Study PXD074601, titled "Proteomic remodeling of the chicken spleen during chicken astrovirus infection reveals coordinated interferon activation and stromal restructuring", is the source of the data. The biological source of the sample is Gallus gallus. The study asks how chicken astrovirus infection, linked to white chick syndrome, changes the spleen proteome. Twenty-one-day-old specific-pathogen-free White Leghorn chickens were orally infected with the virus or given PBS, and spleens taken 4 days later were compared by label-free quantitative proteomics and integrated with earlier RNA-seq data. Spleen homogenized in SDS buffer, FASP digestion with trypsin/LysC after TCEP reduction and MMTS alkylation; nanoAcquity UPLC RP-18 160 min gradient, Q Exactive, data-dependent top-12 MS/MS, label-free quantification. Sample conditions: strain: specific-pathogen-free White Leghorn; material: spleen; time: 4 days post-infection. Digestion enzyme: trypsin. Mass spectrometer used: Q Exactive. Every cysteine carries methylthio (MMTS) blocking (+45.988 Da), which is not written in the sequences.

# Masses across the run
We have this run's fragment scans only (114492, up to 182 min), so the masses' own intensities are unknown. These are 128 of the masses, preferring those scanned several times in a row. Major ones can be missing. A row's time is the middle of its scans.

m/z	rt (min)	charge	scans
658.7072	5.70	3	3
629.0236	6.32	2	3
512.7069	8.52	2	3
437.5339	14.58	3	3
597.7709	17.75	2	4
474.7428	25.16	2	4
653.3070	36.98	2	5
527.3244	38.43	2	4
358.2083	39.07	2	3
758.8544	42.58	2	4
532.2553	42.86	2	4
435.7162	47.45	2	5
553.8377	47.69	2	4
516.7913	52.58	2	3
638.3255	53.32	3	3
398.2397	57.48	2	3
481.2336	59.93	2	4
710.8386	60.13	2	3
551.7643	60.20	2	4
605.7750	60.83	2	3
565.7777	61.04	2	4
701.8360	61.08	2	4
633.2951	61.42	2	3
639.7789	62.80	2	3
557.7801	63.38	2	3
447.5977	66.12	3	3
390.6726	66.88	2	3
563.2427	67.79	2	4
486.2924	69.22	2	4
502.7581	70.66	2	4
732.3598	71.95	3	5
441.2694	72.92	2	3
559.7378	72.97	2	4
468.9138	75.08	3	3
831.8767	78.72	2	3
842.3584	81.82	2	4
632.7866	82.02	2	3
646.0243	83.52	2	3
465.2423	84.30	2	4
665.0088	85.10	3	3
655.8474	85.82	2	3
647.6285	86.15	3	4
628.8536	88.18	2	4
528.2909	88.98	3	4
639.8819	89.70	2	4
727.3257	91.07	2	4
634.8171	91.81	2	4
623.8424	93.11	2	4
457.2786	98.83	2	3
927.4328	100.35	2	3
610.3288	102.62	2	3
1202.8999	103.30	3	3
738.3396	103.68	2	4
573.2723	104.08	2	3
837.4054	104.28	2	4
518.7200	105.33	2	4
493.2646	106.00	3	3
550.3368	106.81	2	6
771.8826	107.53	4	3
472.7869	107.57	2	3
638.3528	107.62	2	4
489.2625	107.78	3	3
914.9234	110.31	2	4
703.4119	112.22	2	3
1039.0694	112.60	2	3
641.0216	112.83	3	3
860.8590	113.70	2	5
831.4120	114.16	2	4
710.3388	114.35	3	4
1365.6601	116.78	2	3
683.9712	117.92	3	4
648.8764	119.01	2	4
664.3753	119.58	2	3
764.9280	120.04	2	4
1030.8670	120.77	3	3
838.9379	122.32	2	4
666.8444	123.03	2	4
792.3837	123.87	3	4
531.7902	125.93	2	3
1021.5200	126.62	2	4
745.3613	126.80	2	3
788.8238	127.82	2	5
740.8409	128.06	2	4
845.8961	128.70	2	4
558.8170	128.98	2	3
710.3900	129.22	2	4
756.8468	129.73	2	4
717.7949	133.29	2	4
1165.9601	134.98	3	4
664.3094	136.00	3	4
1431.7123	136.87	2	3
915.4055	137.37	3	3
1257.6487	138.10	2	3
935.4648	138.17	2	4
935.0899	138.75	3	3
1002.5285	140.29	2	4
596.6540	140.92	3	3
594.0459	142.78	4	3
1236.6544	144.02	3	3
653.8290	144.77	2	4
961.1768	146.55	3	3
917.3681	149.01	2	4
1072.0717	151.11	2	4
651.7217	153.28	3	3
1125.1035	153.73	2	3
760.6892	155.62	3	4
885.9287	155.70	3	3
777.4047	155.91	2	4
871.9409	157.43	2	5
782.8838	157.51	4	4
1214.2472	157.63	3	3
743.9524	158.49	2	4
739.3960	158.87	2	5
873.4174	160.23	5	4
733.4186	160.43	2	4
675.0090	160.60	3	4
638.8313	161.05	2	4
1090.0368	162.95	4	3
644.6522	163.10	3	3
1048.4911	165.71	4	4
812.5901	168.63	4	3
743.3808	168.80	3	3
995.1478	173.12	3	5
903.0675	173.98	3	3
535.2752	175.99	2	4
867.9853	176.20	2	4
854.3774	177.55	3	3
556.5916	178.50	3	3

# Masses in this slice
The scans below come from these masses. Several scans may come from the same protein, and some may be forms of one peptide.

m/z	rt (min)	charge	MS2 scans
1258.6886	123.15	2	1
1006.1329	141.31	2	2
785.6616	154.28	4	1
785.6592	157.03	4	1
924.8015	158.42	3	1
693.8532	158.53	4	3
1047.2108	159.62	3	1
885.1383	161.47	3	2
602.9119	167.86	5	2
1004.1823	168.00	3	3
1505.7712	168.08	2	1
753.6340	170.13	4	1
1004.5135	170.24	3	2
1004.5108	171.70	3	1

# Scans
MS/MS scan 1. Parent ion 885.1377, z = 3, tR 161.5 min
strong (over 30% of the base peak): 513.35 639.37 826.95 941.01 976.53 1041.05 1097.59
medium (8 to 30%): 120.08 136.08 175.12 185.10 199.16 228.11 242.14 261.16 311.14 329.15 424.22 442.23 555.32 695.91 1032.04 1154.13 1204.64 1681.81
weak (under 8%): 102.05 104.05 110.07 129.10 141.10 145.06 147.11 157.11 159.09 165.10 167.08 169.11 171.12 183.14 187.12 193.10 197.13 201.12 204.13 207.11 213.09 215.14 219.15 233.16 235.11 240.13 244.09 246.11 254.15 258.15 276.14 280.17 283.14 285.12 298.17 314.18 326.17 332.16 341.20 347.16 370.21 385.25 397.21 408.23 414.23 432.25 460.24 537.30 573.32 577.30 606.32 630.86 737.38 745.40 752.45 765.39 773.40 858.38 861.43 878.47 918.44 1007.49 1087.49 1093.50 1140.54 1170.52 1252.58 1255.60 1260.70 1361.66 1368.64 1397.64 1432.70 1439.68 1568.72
Candidates:
1. SGTTLLEALDCILPPTRPTDKPLR, 99%
Source protein: Elongation factor 1-alpha 1 (EEF1A, Q90835)
Ion assignments: 175.12 -> y1, 385.25 -> y3, 513.35 -> y4, 639.37 -> y11++, 695.91 -> y12++, 752.45 -> y13++, 826.95 -> y14++, 941.01 -> y16++, 976.53 -> y17++, 1041.05 -> y18++, 1097.59 -> y19++, 1154.13 -> y20++, 145.06 -> b2, 246.11 -> b3, 347.16 -> b4, 460.24 -> b5, 573.32 -> b6, 773.40 -> b8, 1260.70 -> y11-NH3, 630.86 -> y11-NH3++, 1032.04 -> y18-H2O++, 329.15 -> b4-H2O, 442.23 -> b5-H2O, 555.32 -> b6-H2O, 432.25 -> a5, 197.13 -> TL-H2O internal, 215.14 -> TL internal, 102.05 -> E immonium

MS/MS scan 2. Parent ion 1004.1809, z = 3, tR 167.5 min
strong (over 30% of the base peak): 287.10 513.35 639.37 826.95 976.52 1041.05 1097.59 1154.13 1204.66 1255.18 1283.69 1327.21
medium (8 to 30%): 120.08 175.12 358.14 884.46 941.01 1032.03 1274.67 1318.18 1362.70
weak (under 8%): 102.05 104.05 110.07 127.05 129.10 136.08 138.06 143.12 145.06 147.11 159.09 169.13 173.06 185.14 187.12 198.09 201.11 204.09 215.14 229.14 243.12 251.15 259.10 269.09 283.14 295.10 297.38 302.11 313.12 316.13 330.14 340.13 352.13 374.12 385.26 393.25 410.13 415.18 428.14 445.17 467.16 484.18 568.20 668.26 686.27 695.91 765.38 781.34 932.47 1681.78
Relative to scan 1, the neutral mass is about 357.13 Da heavier. Recurring here: scan 1's y11++, y12++, y14++, y16++, y17++, y18++, y19++ and y20++.
Candidates:
1. DGNASGTTLLEALDCILPPTRPTDKPLR, 99%
Source protein: Elongation factor 1-alpha 1 (EEF1A, Q90835)
Ion assignments: 175.12 -> y1, 385.26 -> y3, 513.35 -> y4, 639.37 -> y11++, 695.91 -> y12++, 826.95 -> y14++, 884.46 -> y15++, 941.01 -> y16++, 976.52 -> y17++, 1041.05 -> y18++, 1097.59 -> y19++, 1154.13 -> y20++, 1204.66 -> y21++, 1255.18 -> y22++, 1283.69 -> y23++, 1327.21 -> y24++, 173.06 -> b2, 287.10 -> b3, 358.14 -> b4, 445.17 -> b5, 269.09 -> b3-H2O, 340.13 -> b4-H2O, 428.14 -> b5-NH3, 484.18 -> b6-H2O, 686.27 -> b8-H2O, 145.06 -> a2, 330.14 -> a4, 102.05 -> E immonium

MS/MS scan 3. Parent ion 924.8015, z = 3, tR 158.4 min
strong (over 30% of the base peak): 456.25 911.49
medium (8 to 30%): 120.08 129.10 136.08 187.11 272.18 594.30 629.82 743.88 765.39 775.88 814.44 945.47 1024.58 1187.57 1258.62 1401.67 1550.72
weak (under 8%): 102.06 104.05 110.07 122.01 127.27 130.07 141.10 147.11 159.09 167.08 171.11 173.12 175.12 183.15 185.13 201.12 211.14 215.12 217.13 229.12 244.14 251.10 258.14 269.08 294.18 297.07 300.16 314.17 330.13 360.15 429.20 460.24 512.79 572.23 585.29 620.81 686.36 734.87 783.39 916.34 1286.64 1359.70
Candidates:
1. KDGNASGTTLLEALDCILPPTRPTDK, 90%
Source protein: Elongation factor 1-alpha 1 (EEF1A, Q90835)
Ion assignments: 147.11 -> y1, 460.24 -> y4, 814.44 -> y7, 911.49 -> y8, 456.25 -> y8++, 1024.58 -> y9, 512.79 -> y9++, 1286.64 -> y11, 1401.67 -> y12, 945.47 -> b10, 1187.57 -> b12, 594.30 -> b12++, 1258.62 -> b13, 629.82 -> b13++, 686.36 -> b14++, 743.88 -> b15++, 129.10 -> y1-H2O, 300.16 -> y5-NH3++, 585.29 -> b12-H2O++, 620.81 -> b13-H2O++, 734.87 -> b15-H2O++, 183.15 -> LP-CO internal, 211.14 -> LP internal, 229.12 -> LD internal, 314.17 -> LEA internal, 429.20 -> EALD internal, 102.06 -> E immonium

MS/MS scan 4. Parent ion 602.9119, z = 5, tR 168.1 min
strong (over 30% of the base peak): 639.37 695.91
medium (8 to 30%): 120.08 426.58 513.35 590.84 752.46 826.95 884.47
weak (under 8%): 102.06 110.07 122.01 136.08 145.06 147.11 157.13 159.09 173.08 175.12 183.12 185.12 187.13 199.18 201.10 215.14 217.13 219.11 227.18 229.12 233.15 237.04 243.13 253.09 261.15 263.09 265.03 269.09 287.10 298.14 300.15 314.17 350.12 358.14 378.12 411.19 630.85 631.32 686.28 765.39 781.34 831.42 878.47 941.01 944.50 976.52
The same neutral mass as scan 2, at another charge. The peaks in common include that scan's y1, y4, y11++, y12++, y14++, y15++, y16++ and y17++.
Candidates:
1. DGNASGTTLLEALDCILPPTRPTDKPLR, 90%
Source protein: Elongation factor 1-alpha 1 (EEF1A, Q90835)
Ion assignments: 175.12 -> y1, 513.35 -> y4, 590.84 -> y10++, 639.37 -> y11++, 426.58 -> y11+++, 695.91 -> y12++, 752.46 -> y13++, 826.95 -> y14++, 884.47 -> y15++, 941.01 -> y16++, 976.52 -> y17++, 287.10 -> b3, 358.14 -> b4, 630.85 -> y11-NH3++, 269.09 -> b3-H2O, 686.28 -> b8-H2O, 145.06 -> a2, 215.14 -> TL internal, 227.18 -> LL internal, 229.12 -> LD internal, 237.04 -> DC-CO internal, 243.13 -> LE internal, 263.09 -> CI internal, 265.03 -> DC internal, 300.15 -> ALD internal, 314.17 -> LEA internal, 378.12 -> LDC internal, 102.06 -> E immonium

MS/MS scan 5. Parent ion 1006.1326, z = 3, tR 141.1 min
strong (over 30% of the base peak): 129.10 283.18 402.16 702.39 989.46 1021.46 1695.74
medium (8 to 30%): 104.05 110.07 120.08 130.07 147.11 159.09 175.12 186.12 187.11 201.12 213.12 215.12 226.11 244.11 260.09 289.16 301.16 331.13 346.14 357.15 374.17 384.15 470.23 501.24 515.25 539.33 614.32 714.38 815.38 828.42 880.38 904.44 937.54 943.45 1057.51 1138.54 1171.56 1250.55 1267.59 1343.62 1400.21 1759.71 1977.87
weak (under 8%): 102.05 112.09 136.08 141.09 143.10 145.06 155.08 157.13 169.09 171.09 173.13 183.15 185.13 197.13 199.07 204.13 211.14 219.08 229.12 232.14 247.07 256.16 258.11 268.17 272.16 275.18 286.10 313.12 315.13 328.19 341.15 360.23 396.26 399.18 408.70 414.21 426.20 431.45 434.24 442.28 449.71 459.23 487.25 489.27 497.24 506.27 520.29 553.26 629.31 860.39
Candidates:
1. SGDAAIVDMIPGKPM(ox)CVESFSDYPPLGR at M+2, 70%
2. SGDAAIVDMIPGKP(ox)MCVESFSDYPPLGR at M+2, 15%
3. SGDAAIVDMIP(ox)GKPMCVESFSDYPPLGR at M+2, 10%
Source protein: Elongation factor 1-alpha 1 (EEF1A, Q90835)
Ion assignments under the best match: 175.12 -> y1, 232.14 -> y2, 442.28 -> y4, 539.33 -> y5, 702.39 -> y6, 904.44 -> y8, 1138.54 -> y10, 1267.59 -> y11, 880.38 -> y15++, 1021.46 -> y18++, 1250.55 -> y22++, 145.06 -> b2, 260.09 -> b3, 331.13 -> b4, 402.16 -> b5, 515.25 -> b6, 614.32 -> b7, 860.39 -> b9, 1695.74 -> y15-CH4SO, 989.46 -> y18-CH4SO++, 313.12 -> b4-H2O, 384.15 -> b5-H2O, 497.24 -> b6-H2O, 374.17 -> a5, 487.25 -> a6, 157.13 -> AI-CO internal, 183.15 -> IP-CO internal, 185.13 -> AI internal, 186.12 -> GK internal, 211.14 -> IP internal, 219.08 -> DM-CO internal, 229.12 -> VE internal, 247.07 -> DM internal, 256.16 -> AAI internal, 258.11 -> DAA internal, 268.17 -> IPG internal, 283.18 -> PGK internal, 315.13 -> GDAA internal, 328.19 -> IVD internal, 346.14 -> VDM internal, 396.26 -> IPGK internal, 459.23 -> IVDM internal, 102.05 -> E immonium, 104.05 -> M immonium, 112.09 -> R-NH3 immonium, 120.08 -> F immonium, 136.08 -> Y immonium

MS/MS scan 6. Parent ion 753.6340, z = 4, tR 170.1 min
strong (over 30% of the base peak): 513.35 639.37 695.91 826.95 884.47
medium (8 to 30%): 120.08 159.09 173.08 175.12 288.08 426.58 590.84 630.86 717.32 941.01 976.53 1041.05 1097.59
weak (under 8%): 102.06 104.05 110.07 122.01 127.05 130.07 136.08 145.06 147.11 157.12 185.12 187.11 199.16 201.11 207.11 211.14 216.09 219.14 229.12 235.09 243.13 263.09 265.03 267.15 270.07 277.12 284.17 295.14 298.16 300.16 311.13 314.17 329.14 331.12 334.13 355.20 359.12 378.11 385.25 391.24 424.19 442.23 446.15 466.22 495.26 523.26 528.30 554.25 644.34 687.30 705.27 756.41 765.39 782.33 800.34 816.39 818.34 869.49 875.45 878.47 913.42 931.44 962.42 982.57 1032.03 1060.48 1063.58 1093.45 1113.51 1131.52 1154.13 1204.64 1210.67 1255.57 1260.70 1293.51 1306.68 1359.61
Compared with scan 4, the neutral mass is about 0.98 Da heavier. Shared peaks include scan 4's y10++, y11++, y11+++, y12++, y14++, y15++, y16++ and y17++. Moved by the same mass: scan 4's b3 to 288.08, b4 to 359.12.
Candidates:
1. DGN(deam)ASGTTLLEALDCILPPTRPTDKPLR, 95%
Source protein: Elongation factor 1-alpha 1 (EEF1A, Q90835)
Ion assignments: 175.12 -> y1, 385.25 -> y3, 513.35 -> y4, 590.84 -> y10++, 639.37 -> y11++, 426.58 -> y11+++, 695.91 -> y12++, 826.95 -> y14++, 884.47 -> y15++, 941.01 -> y16++, 976.53 -> y17++, 1041.05 -> y18++, 1097.59 -> y19++, 1154.13 -> y20++, 288.08 -> b3, 359.12 -> b4, 446.15 -> b5, 705.27 -> b8, 931.44 -> b10, 1060.48 -> b11, 1131.52 -> b12, 1260.70 -> y11-NH3, 630.86 -> y11-NH3++, 875.45 -> y15-H2O++, 1032.03 -> y18-H2O++, 270.07 -> b3-H2O, 800.34 -> b9-H2O, 913.42 -> b10-H2O, 1113.51 -> b12-H2O, 145.06 -> a2, 331.12 -> a4, 211.14 -> LP internal, 229.12 -> LD internal, 235.09 -> CI-CO internal, 263.09 -> CI internal, 265.03 -> DC internal, 300.16 -> ALD internal, 314.17 -> LEA internal, 378.11 -> LDC internal, 442.23 -> PTDK internal, 102.06 -> E immonium

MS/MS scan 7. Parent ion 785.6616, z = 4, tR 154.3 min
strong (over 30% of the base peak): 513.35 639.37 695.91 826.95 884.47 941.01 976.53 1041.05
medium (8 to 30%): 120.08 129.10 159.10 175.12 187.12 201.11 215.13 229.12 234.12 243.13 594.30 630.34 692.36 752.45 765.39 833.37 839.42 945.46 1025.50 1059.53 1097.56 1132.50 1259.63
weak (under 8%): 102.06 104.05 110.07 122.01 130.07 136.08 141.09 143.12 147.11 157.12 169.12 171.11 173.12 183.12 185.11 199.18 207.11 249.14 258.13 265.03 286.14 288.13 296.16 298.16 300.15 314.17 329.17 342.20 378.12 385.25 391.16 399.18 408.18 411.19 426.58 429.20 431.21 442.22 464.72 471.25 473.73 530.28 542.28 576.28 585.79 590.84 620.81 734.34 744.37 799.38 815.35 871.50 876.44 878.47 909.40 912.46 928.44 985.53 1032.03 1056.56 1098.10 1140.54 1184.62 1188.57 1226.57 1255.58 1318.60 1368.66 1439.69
Against scan 6, this peptide measures about 128.11 Da heavier. Recurring here: scan 6's y11++, y11+++, y12++, y14++, y15++, y16++, y17++ and y18++. Shifted by that mass: that scan's b8 to 833.37 (b9 here), b10 to 1059.53 (b11 here), b11 to 1188.57 (b12 here).
Candidates:
1. KDGN(deam)ASGTTLLEALDCILPPTRPTDKPLR, 90%
Source protein: Elongation factor 1-alpha 1 (EEF1A, Q90835)
Ion assignments: 175.12 -> y1, 385.25 -> y3, 513.35 -> y4, 590.84 -> y10++, 639.37 -> y11++, 426.58 -> y11+++, 695.91 -> y12++, 752.45 -> y13++, 826.95 -> y14++, 884.47 -> y15++, 941.01 -> y16++, 976.53 -> y17++, 1041.05 -> y18++, 833.37 -> b9, 473.73 -> b10++, 1059.53 -> b11, 530.28 -> b11++, 1188.57 -> b12, 744.37 -> b15++, 876.44 -> b25+++, 1032.03 -> y18-H2O++, 815.35 -> b9-H2O, 408.18 -> b9-H2O++, 928.44 -> b10-H2O, 464.72 -> b10-H2O++, 585.79 -> b12-H2O++, 229.12 -> LD internal, 243.13 -> LE internal, 265.03 -> DC internal, 296.16 -> PPT internal, 300.15 -> ALD internal, 314.17 -> LEA internal, 429.20 -> EALD internal, 102.06 -> E immonium

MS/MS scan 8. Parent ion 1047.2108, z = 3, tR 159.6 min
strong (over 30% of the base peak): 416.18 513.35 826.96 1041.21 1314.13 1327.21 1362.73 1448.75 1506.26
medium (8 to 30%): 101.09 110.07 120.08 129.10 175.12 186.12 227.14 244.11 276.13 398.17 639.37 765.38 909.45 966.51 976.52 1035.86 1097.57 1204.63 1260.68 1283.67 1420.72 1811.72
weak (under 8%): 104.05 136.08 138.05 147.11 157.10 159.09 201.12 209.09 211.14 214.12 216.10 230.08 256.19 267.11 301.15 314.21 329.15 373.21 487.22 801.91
Same neutral mass as scan 7, at another charge, but 5 min later. Recurring here: scan 7's y1, y4, y11++, y14++ and y17++.
Candidates:
1. KDGN(deam)ASGTTLLEALDCILPPTRPTDKPLR, 90%
Source protein: Elongation factor 1-alpha 1 (EEF1A, Q90835)
Ion assignments: 175.12 -> y1, 513.35 -> y4, 639.37 -> y11++, 826.96 -> y14++, 976.52 -> y17++, 1097.57 -> y19++, 1204.63 -> y21++, 1283.67 -> y23++, 1327.21 -> y24++, 1362.73 -> y25++, 1448.75 -> y27++, 1506.26 -> y28++, 301.15 -> b3, 416.18 -> b4, 487.22 -> b5, 244.11 -> b5++, 1314.13 -> b25++, 1260.68 -> y11-NH3, 398.17 -> b4-H2O, 1041.21 -> prec-H2O+++, 211.14 -> LP internal, 216.10 -> ASG internal, 373.21 -> GTTL internal

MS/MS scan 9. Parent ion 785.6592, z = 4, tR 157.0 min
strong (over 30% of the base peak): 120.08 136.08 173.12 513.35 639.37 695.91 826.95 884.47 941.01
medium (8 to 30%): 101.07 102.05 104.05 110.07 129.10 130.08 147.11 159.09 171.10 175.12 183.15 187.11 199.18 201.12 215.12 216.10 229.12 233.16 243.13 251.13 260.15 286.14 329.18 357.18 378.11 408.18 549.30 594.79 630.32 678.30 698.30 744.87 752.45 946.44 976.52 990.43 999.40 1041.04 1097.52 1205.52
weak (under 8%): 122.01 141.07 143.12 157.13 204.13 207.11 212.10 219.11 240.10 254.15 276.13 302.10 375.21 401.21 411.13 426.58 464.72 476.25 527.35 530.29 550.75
Same neutral mass as scan 8, at another charge, but 3 min earlier. Shared peaks include scan 8's y1, y4, y11++, y14++ and y17++.
Candidates:
1. KDGN(deam)ASGTTLLEALDCILPPTRPTDKPLR, 80%
Source protein: Elongation factor 1-alpha 1 (EEF1A, Q90835), if the peptide is right
Ion assignments: 175.12 -> y1, 513.35 -> y4, 639.37 -> y11++, 426.58 -> y11+++, 695.91 -> y12++, 752.45 -> y13++, 826.95 -> y14++, 884.47 -> y15++, 941.01 -> y16++, 976.52 -> y17++, 1041.04 -> y18++, 946.44 -> b10, 594.79 -> b12++, 630.32 -> b13++, 408.18 -> b9-H2O++, 464.72 -> b10-H2O++, 216.10 -> ASG internal, 378.11 -> LDC internal

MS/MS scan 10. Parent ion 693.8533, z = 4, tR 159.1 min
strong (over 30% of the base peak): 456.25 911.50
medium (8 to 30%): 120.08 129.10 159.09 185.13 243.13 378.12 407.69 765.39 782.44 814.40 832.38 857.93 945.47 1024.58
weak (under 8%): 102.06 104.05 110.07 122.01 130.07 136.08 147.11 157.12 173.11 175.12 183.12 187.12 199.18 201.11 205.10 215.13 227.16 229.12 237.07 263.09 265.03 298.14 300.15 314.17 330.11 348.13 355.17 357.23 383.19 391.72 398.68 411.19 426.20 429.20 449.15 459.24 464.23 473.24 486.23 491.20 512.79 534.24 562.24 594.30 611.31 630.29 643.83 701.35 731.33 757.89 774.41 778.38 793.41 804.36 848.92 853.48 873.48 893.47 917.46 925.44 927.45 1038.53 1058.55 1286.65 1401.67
Same neutral mass as scan 3, at another charge. The peaks in common include that scan's b12++, y1, y8, y8++, y9, y9++, y11 and y12.
Candidates:
1. KDGNASGTTLLEALDCILPPTRPTDK, 99%
Source protein: Elongation factor 1-alpha 1 (EEF1A, Q90835)
Ion assignments: 147.11 -> y1, 911.50 -> y8, 456.25 -> y8++, 1024.58 -> y9, 512.79 -> y9++, 1286.65 -> y11, 643.83 -> y11++, 1401.67 -> y12, 701.35 -> y12++, 757.89 -> y13++, 793.41 -> y14++, 857.93 -> y15++, 486.23 -> b5, 630.29 -> b7, 731.33 -> b8, 832.38 -> b9, 945.47 -> b10, 473.24 -> b10++, 1058.55 -> b11, 594.30 -> b12++, 848.92 -> y15-H2O++, 407.69 -> b9-H2O++, 927.45 -> b10-H2O, 464.23 -> b10-H2O++, 185.13 -> AL internal, 229.12 -> LD internal, 243.13 -> LE internal, 263.09 -> CI internal, 265.03 -> DC internal, 314.17 -> LEA internal, 378.12 -> LDC internal, 429.20 -> EALD internal, 449.15 -> ALDC internal, 491.20 -> LDCI internal, 102.06 -> E immonium

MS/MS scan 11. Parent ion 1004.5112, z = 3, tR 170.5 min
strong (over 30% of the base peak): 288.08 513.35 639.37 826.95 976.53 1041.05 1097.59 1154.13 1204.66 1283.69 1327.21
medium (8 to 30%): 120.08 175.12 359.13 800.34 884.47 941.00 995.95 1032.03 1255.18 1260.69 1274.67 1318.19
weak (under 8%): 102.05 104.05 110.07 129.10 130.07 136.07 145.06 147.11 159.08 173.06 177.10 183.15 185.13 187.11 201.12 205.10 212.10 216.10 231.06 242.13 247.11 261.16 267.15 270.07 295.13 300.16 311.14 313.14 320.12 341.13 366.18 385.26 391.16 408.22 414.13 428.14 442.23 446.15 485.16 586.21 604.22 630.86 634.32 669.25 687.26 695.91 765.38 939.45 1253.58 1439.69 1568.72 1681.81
Same neutral mass as scan 6, in a different charge state and at about the same time. The peaks in common include scan 6's y12++, y14++, y15++, y16++, y17++, y18++, y19++ and y20++.
Candidates:
1. DGN(deam)ASGTTLLEALDCILPPTRPTDKPLR, 98%
Source protein: Elongation factor 1-alpha 1 (EEF1A, Q90835)
Ion assignments: 175.12 -> y1, 385.26 -> y3, 513.35 -> y4, 639.37 -> y11++, 695.91 -> y12++, 826.95 -> y14++, 884.47 -> y15++, 941.00 -> y16++, 976.53 -> y17++, 1041.05 -> y18++, 1097.59 -> y19++, 1154.13 -> y20++, 1204.66 -> y21++, 1255.18 -> y22++, 1283.69 -> y23++, 1327.21 -> y24++, 173.06 -> b2, 288.08 -> b3, 446.15 -> b5, 604.22 -> b7, 630.86 -> y11-NH3++, 1032.03 -> y18-H2O++, 1318.19 -> y24-H2O++, 270.07 -> b3-H2O, 428.14 -> b5-H2O, 485.16 -> b6-H2O, 586.21 -> b7-H2O, 687.26 -> b8-H2O, 800.34 -> b9-H2O, 145.06 -> a2, 216.10 -> ASG internal, 300.16 -> ALD internal, 442.23 -> PTDK internal, 102.05 -> E immonium

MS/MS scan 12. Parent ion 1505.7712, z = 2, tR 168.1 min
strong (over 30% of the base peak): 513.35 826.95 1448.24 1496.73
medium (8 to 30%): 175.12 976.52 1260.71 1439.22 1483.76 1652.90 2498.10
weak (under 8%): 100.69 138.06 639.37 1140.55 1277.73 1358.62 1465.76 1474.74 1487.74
Same neutral mass as scan 4, in a different charge state and at about the same time. The peaks in common include that scan's y1, y4, y14++ and y17++.
Candidates:
1. DGNASGTTLLEALDCILPPTRPTDKPLR, 60%
Source protein: Elongation factor 1-alpha 1 (EEF1A, Q90835), if the peptide is right
Ion assignments: 175.12 -> y1, 513.35 -> y4, 1277.73 -> y11, 1652.90 -> y14, 826.95 -> y14++, 976.52 -> y17++, 1260.71 -> y11-NH3

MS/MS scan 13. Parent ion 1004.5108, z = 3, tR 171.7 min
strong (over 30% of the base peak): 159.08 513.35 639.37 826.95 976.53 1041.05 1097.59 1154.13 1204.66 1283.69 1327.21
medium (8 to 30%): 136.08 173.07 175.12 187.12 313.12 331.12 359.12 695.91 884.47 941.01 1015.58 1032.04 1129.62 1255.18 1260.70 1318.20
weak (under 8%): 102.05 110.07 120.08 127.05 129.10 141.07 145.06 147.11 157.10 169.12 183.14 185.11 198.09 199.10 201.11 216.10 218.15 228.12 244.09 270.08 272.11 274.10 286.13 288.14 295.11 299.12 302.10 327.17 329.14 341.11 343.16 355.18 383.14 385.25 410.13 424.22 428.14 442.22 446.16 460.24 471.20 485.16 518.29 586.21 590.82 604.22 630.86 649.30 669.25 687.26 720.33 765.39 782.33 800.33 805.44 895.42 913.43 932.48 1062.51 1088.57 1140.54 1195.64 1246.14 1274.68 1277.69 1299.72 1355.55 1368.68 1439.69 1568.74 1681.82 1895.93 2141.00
The same precursor as scan 11. Recurring here: that scan's y17++, y18++, y19++, y20++, y21++, y22++, y23++ and y24++.
Candidates:
1. DGN(deam)ASGTTLLEALDCILPPTRPTDKPLR, 95%
Source protein: Elongation factor 1-alpha 1 (EEF1A, Q90835)
Ion assignments: 175.12 -> y1, 385.25 -> y3, 513.35 -> y4, 639.37 -> y11++, 695.91 -> y12++, 826.95 -> y14++, 884.47 -> y15++, 941.01 -> y16++, 976.53 -> y17++, 1041.05 -> y18++, 1097.59 -> y19++, 1154.13 -> y20++, 1204.66 -> y21++, 1255.18 -> y22++, 1283.69 -> y23++, 1327.21 -> y24++, 359.12 -> b4, 604.22 -> b7, 1260.70 -> y11-NH3, 630.86 -> y11-NH3++, 1032.04 -> y18-H2O++, 1274.68 -> y23-H2O++, 1318.20 -> y24-H2O++, 341.11 -> b4-H2O, 428.14 -> b5-H2O, 485.16 -> b6-H2O, 586.21 -> b7-H2O, 687.26 -> b8-H2O, 913.43 -> b10-H2O, 145.06 -> a2, 331.12 -> a4, 159.08 -> AS internal, 198.09 -> ASG-H2O internal, 216.10 -> ASG internal, 244.09 -> GN(deam)A internal, 102.05 -> E immonium

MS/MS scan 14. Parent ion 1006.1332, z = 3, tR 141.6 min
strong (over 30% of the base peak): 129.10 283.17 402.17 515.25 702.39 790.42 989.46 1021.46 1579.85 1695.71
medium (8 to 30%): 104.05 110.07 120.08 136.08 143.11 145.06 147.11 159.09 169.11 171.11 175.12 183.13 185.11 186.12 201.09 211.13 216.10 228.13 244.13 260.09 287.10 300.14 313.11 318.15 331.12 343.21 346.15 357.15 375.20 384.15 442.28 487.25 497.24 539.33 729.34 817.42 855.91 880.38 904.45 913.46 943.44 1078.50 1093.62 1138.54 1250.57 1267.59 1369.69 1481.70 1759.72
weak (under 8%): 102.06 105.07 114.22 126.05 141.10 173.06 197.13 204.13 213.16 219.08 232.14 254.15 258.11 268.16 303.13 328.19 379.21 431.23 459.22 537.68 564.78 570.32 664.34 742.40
Candidates:
1. SGDAAIVDMIPGKPM(ox)CVESFSDYPPLGR at M+2, 60%
2. SGDAAIVDMIP(ox)GKPMCVESFSDYPPLGR at M+2, 20%
3. SGDAAIVDMIPGKP(ox)MCVESFSDYPPLGR at M+2, 20%
Source protein: Elongation factor 1-alpha 1 (EEF1A, Q90835)
Ion assignments under the best match: 175.12 -> y1, 232.14 -> y2, 442.28 -> y4, 539.33 -> y5, 702.39 -> y6, 817.42 -> y7, 904.45 -> y8, 1138.54 -> y10, 1267.59 -> y11, 880.38 -> y15++, 1021.46 -> y18++, 1250.57 -> y22++, 145.06 -> b2, 260.09 -> b3, 331.12 -> b4, 402.17 -> b5, 515.25 -> b6, 729.34 -> b8, 989.46 -> y18-CH4SO++, 313.11 -> b4-H2O, 384.15 -> b5-H2O, 497.24 -> b6-H2O, 1481.70 -> b15-H2O, 303.13 -> a4, 487.25 -> a6, 258.11 -> DAA internal, 268.16 -> IPG internal, 283.17 -> PGK internal, 328.19 -> IVD internal, 346.15 -> VDM internal, 102.06 -> E immonium, 104.05 -> M immonium, 120.08 -> F immonium, 136.08 -> Y immonium

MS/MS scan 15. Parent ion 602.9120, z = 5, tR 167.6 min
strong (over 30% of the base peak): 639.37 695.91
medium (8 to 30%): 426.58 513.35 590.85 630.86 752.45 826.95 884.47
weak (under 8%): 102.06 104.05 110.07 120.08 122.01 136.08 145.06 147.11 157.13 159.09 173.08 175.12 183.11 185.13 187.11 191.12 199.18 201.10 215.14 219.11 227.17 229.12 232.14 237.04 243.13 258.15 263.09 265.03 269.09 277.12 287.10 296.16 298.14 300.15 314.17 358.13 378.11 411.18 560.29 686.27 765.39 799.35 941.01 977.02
The same precursor as scan 4. Shared peaks include scan 4's y10++, y11++, y11+++, y12++, y13++, y14++, y15++ and y16++.
Candidates:
1. DGNASGTTLLEALDCILPPTRPTDKPLR, 90%
Source protein: Elongation factor 1-alpha 1 (EEF1A, Q90835)
Ion assignments: 175.12 -> y1, 513.35 -> y4, 590.85 -> y10++, 639.37 -> y11++, 426.58 -> y11+++, 695.91 -> y12++, 752.45 -> y13++, 826.95 -> y14++, 884.47 -> y15++, 941.01 -> y16++, 287.10 -> b3, 358.13 -> b4, 630.86 -> y11-NH3++, 269.09 -> b3-H2O, 686.27 -> b8-H2O, 799.35 -> b9-H2O, 145.06 -> a2, 199.18 -> LL-CO internal, 215.14 -> TL internal, 227.17 -> LL internal, 229.12 -> LD internal, 237.04 -> DC-CO internal, 243.13 -> LE internal, 263.09 -> CI internal, 265.03 -> DC internal, 296.16 -> PPT internal, 300.15 -> ALD internal, 314.17 -> LEA internal, 378.11 -> LDC internal, 102.06 -> E immonium

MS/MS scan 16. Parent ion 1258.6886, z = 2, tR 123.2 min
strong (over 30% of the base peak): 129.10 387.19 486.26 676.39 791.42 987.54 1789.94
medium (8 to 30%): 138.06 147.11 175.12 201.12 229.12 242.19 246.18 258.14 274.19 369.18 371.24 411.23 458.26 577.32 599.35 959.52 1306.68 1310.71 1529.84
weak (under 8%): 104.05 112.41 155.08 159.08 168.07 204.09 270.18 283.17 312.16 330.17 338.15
Candidates:
1. VETGVLKPGMVVTFAPVN(deam)VTTEVK, 99%
Source protein: Elongation factor 1-alpha 1 (EEF1A, Q90835)
Ion assignments: 147.11 -> y1, 246.18 -> y2, 577.32 -> y5, 676.39 -> y6, 791.42 -> y7, 987.54 -> y9, 1306.68 -> y12, 1789.94 -> y17, 959.52 -> y18++, 229.12 -> b2, 330.17 -> b3, 387.19 -> b4, 486.26 -> b5, 599.35 -> b6, 1529.84 -> b15, 129.10 -> y1-H2O, 458.26 -> y4-H2O, 312.16 -> b3-H2O, 369.18 -> b4-H2O, 155.08 -> PG internal, 242.19 -> LK internal, 258.14 -> TGV internal, 270.18 -> GVL internal, 411.23 -> PVN(deam)V internal, 104.05 -> M immonium

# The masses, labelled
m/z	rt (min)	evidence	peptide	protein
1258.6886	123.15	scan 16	VETGVLKPGMVVTFAPVN(deam)VTTEVK	EEF1A
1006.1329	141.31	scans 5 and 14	SGDAAIVDMIPGKPM(ox)CVESFSDYPPLGR at M+2 (site uncertain)	EEF1A
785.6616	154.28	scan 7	KDGN(deam)ASGTTLLEALDCILPPTRPTDKPLR	EEF1A
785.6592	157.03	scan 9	KDGN(deam)ASGTTLLEALDCILPPTRPTDKPLR (uncertain)	EEF1A, if the peptide is right
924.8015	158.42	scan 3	KDGNASGTTLLEALDCILPPTRPTDK	EEF1A
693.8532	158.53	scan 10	KDGNASGTTLLEALDCILPPTRPTDK	EEF1A
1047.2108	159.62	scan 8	KDGN(deam)ASGTTLLEALDCILPPTRPTDKPLR	EEF1A
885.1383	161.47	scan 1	SGTTLLEALDCILPPTRPTDKPLR	EEF1A
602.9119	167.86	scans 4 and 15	DGNASGTTLLEALDCILPPTRPTDKPLR	EEF1A
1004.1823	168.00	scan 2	DGNASGTTLLEALDCILPPTRPTDKPLR	EEF1A
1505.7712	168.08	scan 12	DGNASGTTLLEALDCILPPTRPTDKPLR (uncertain)	EEF1A, if the peptide is right
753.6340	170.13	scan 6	DGN(deam)ASGTTLLEALDCILPPTRPTDKPLR	EEF1A
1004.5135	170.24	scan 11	DGN(deam)ASGTTLLEALDCILPPTRPTDKPLR	EEF1A
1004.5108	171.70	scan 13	DGN(deam)ASGTTLLEALDCILPPTRPTDKPLR	EEF1A

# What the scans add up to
- Scans 1, 2, 3, 4, 5, 6, 7, 8, 10, 11, 13, 14, 15 and 16: 6 peptides of Elongation factor 1-alpha 1 (EEF1A, Q90835). These scans cover residues 219-247, 267-290 and 396-423 of its 462 residues. Scans 9 and 12 may belong here too.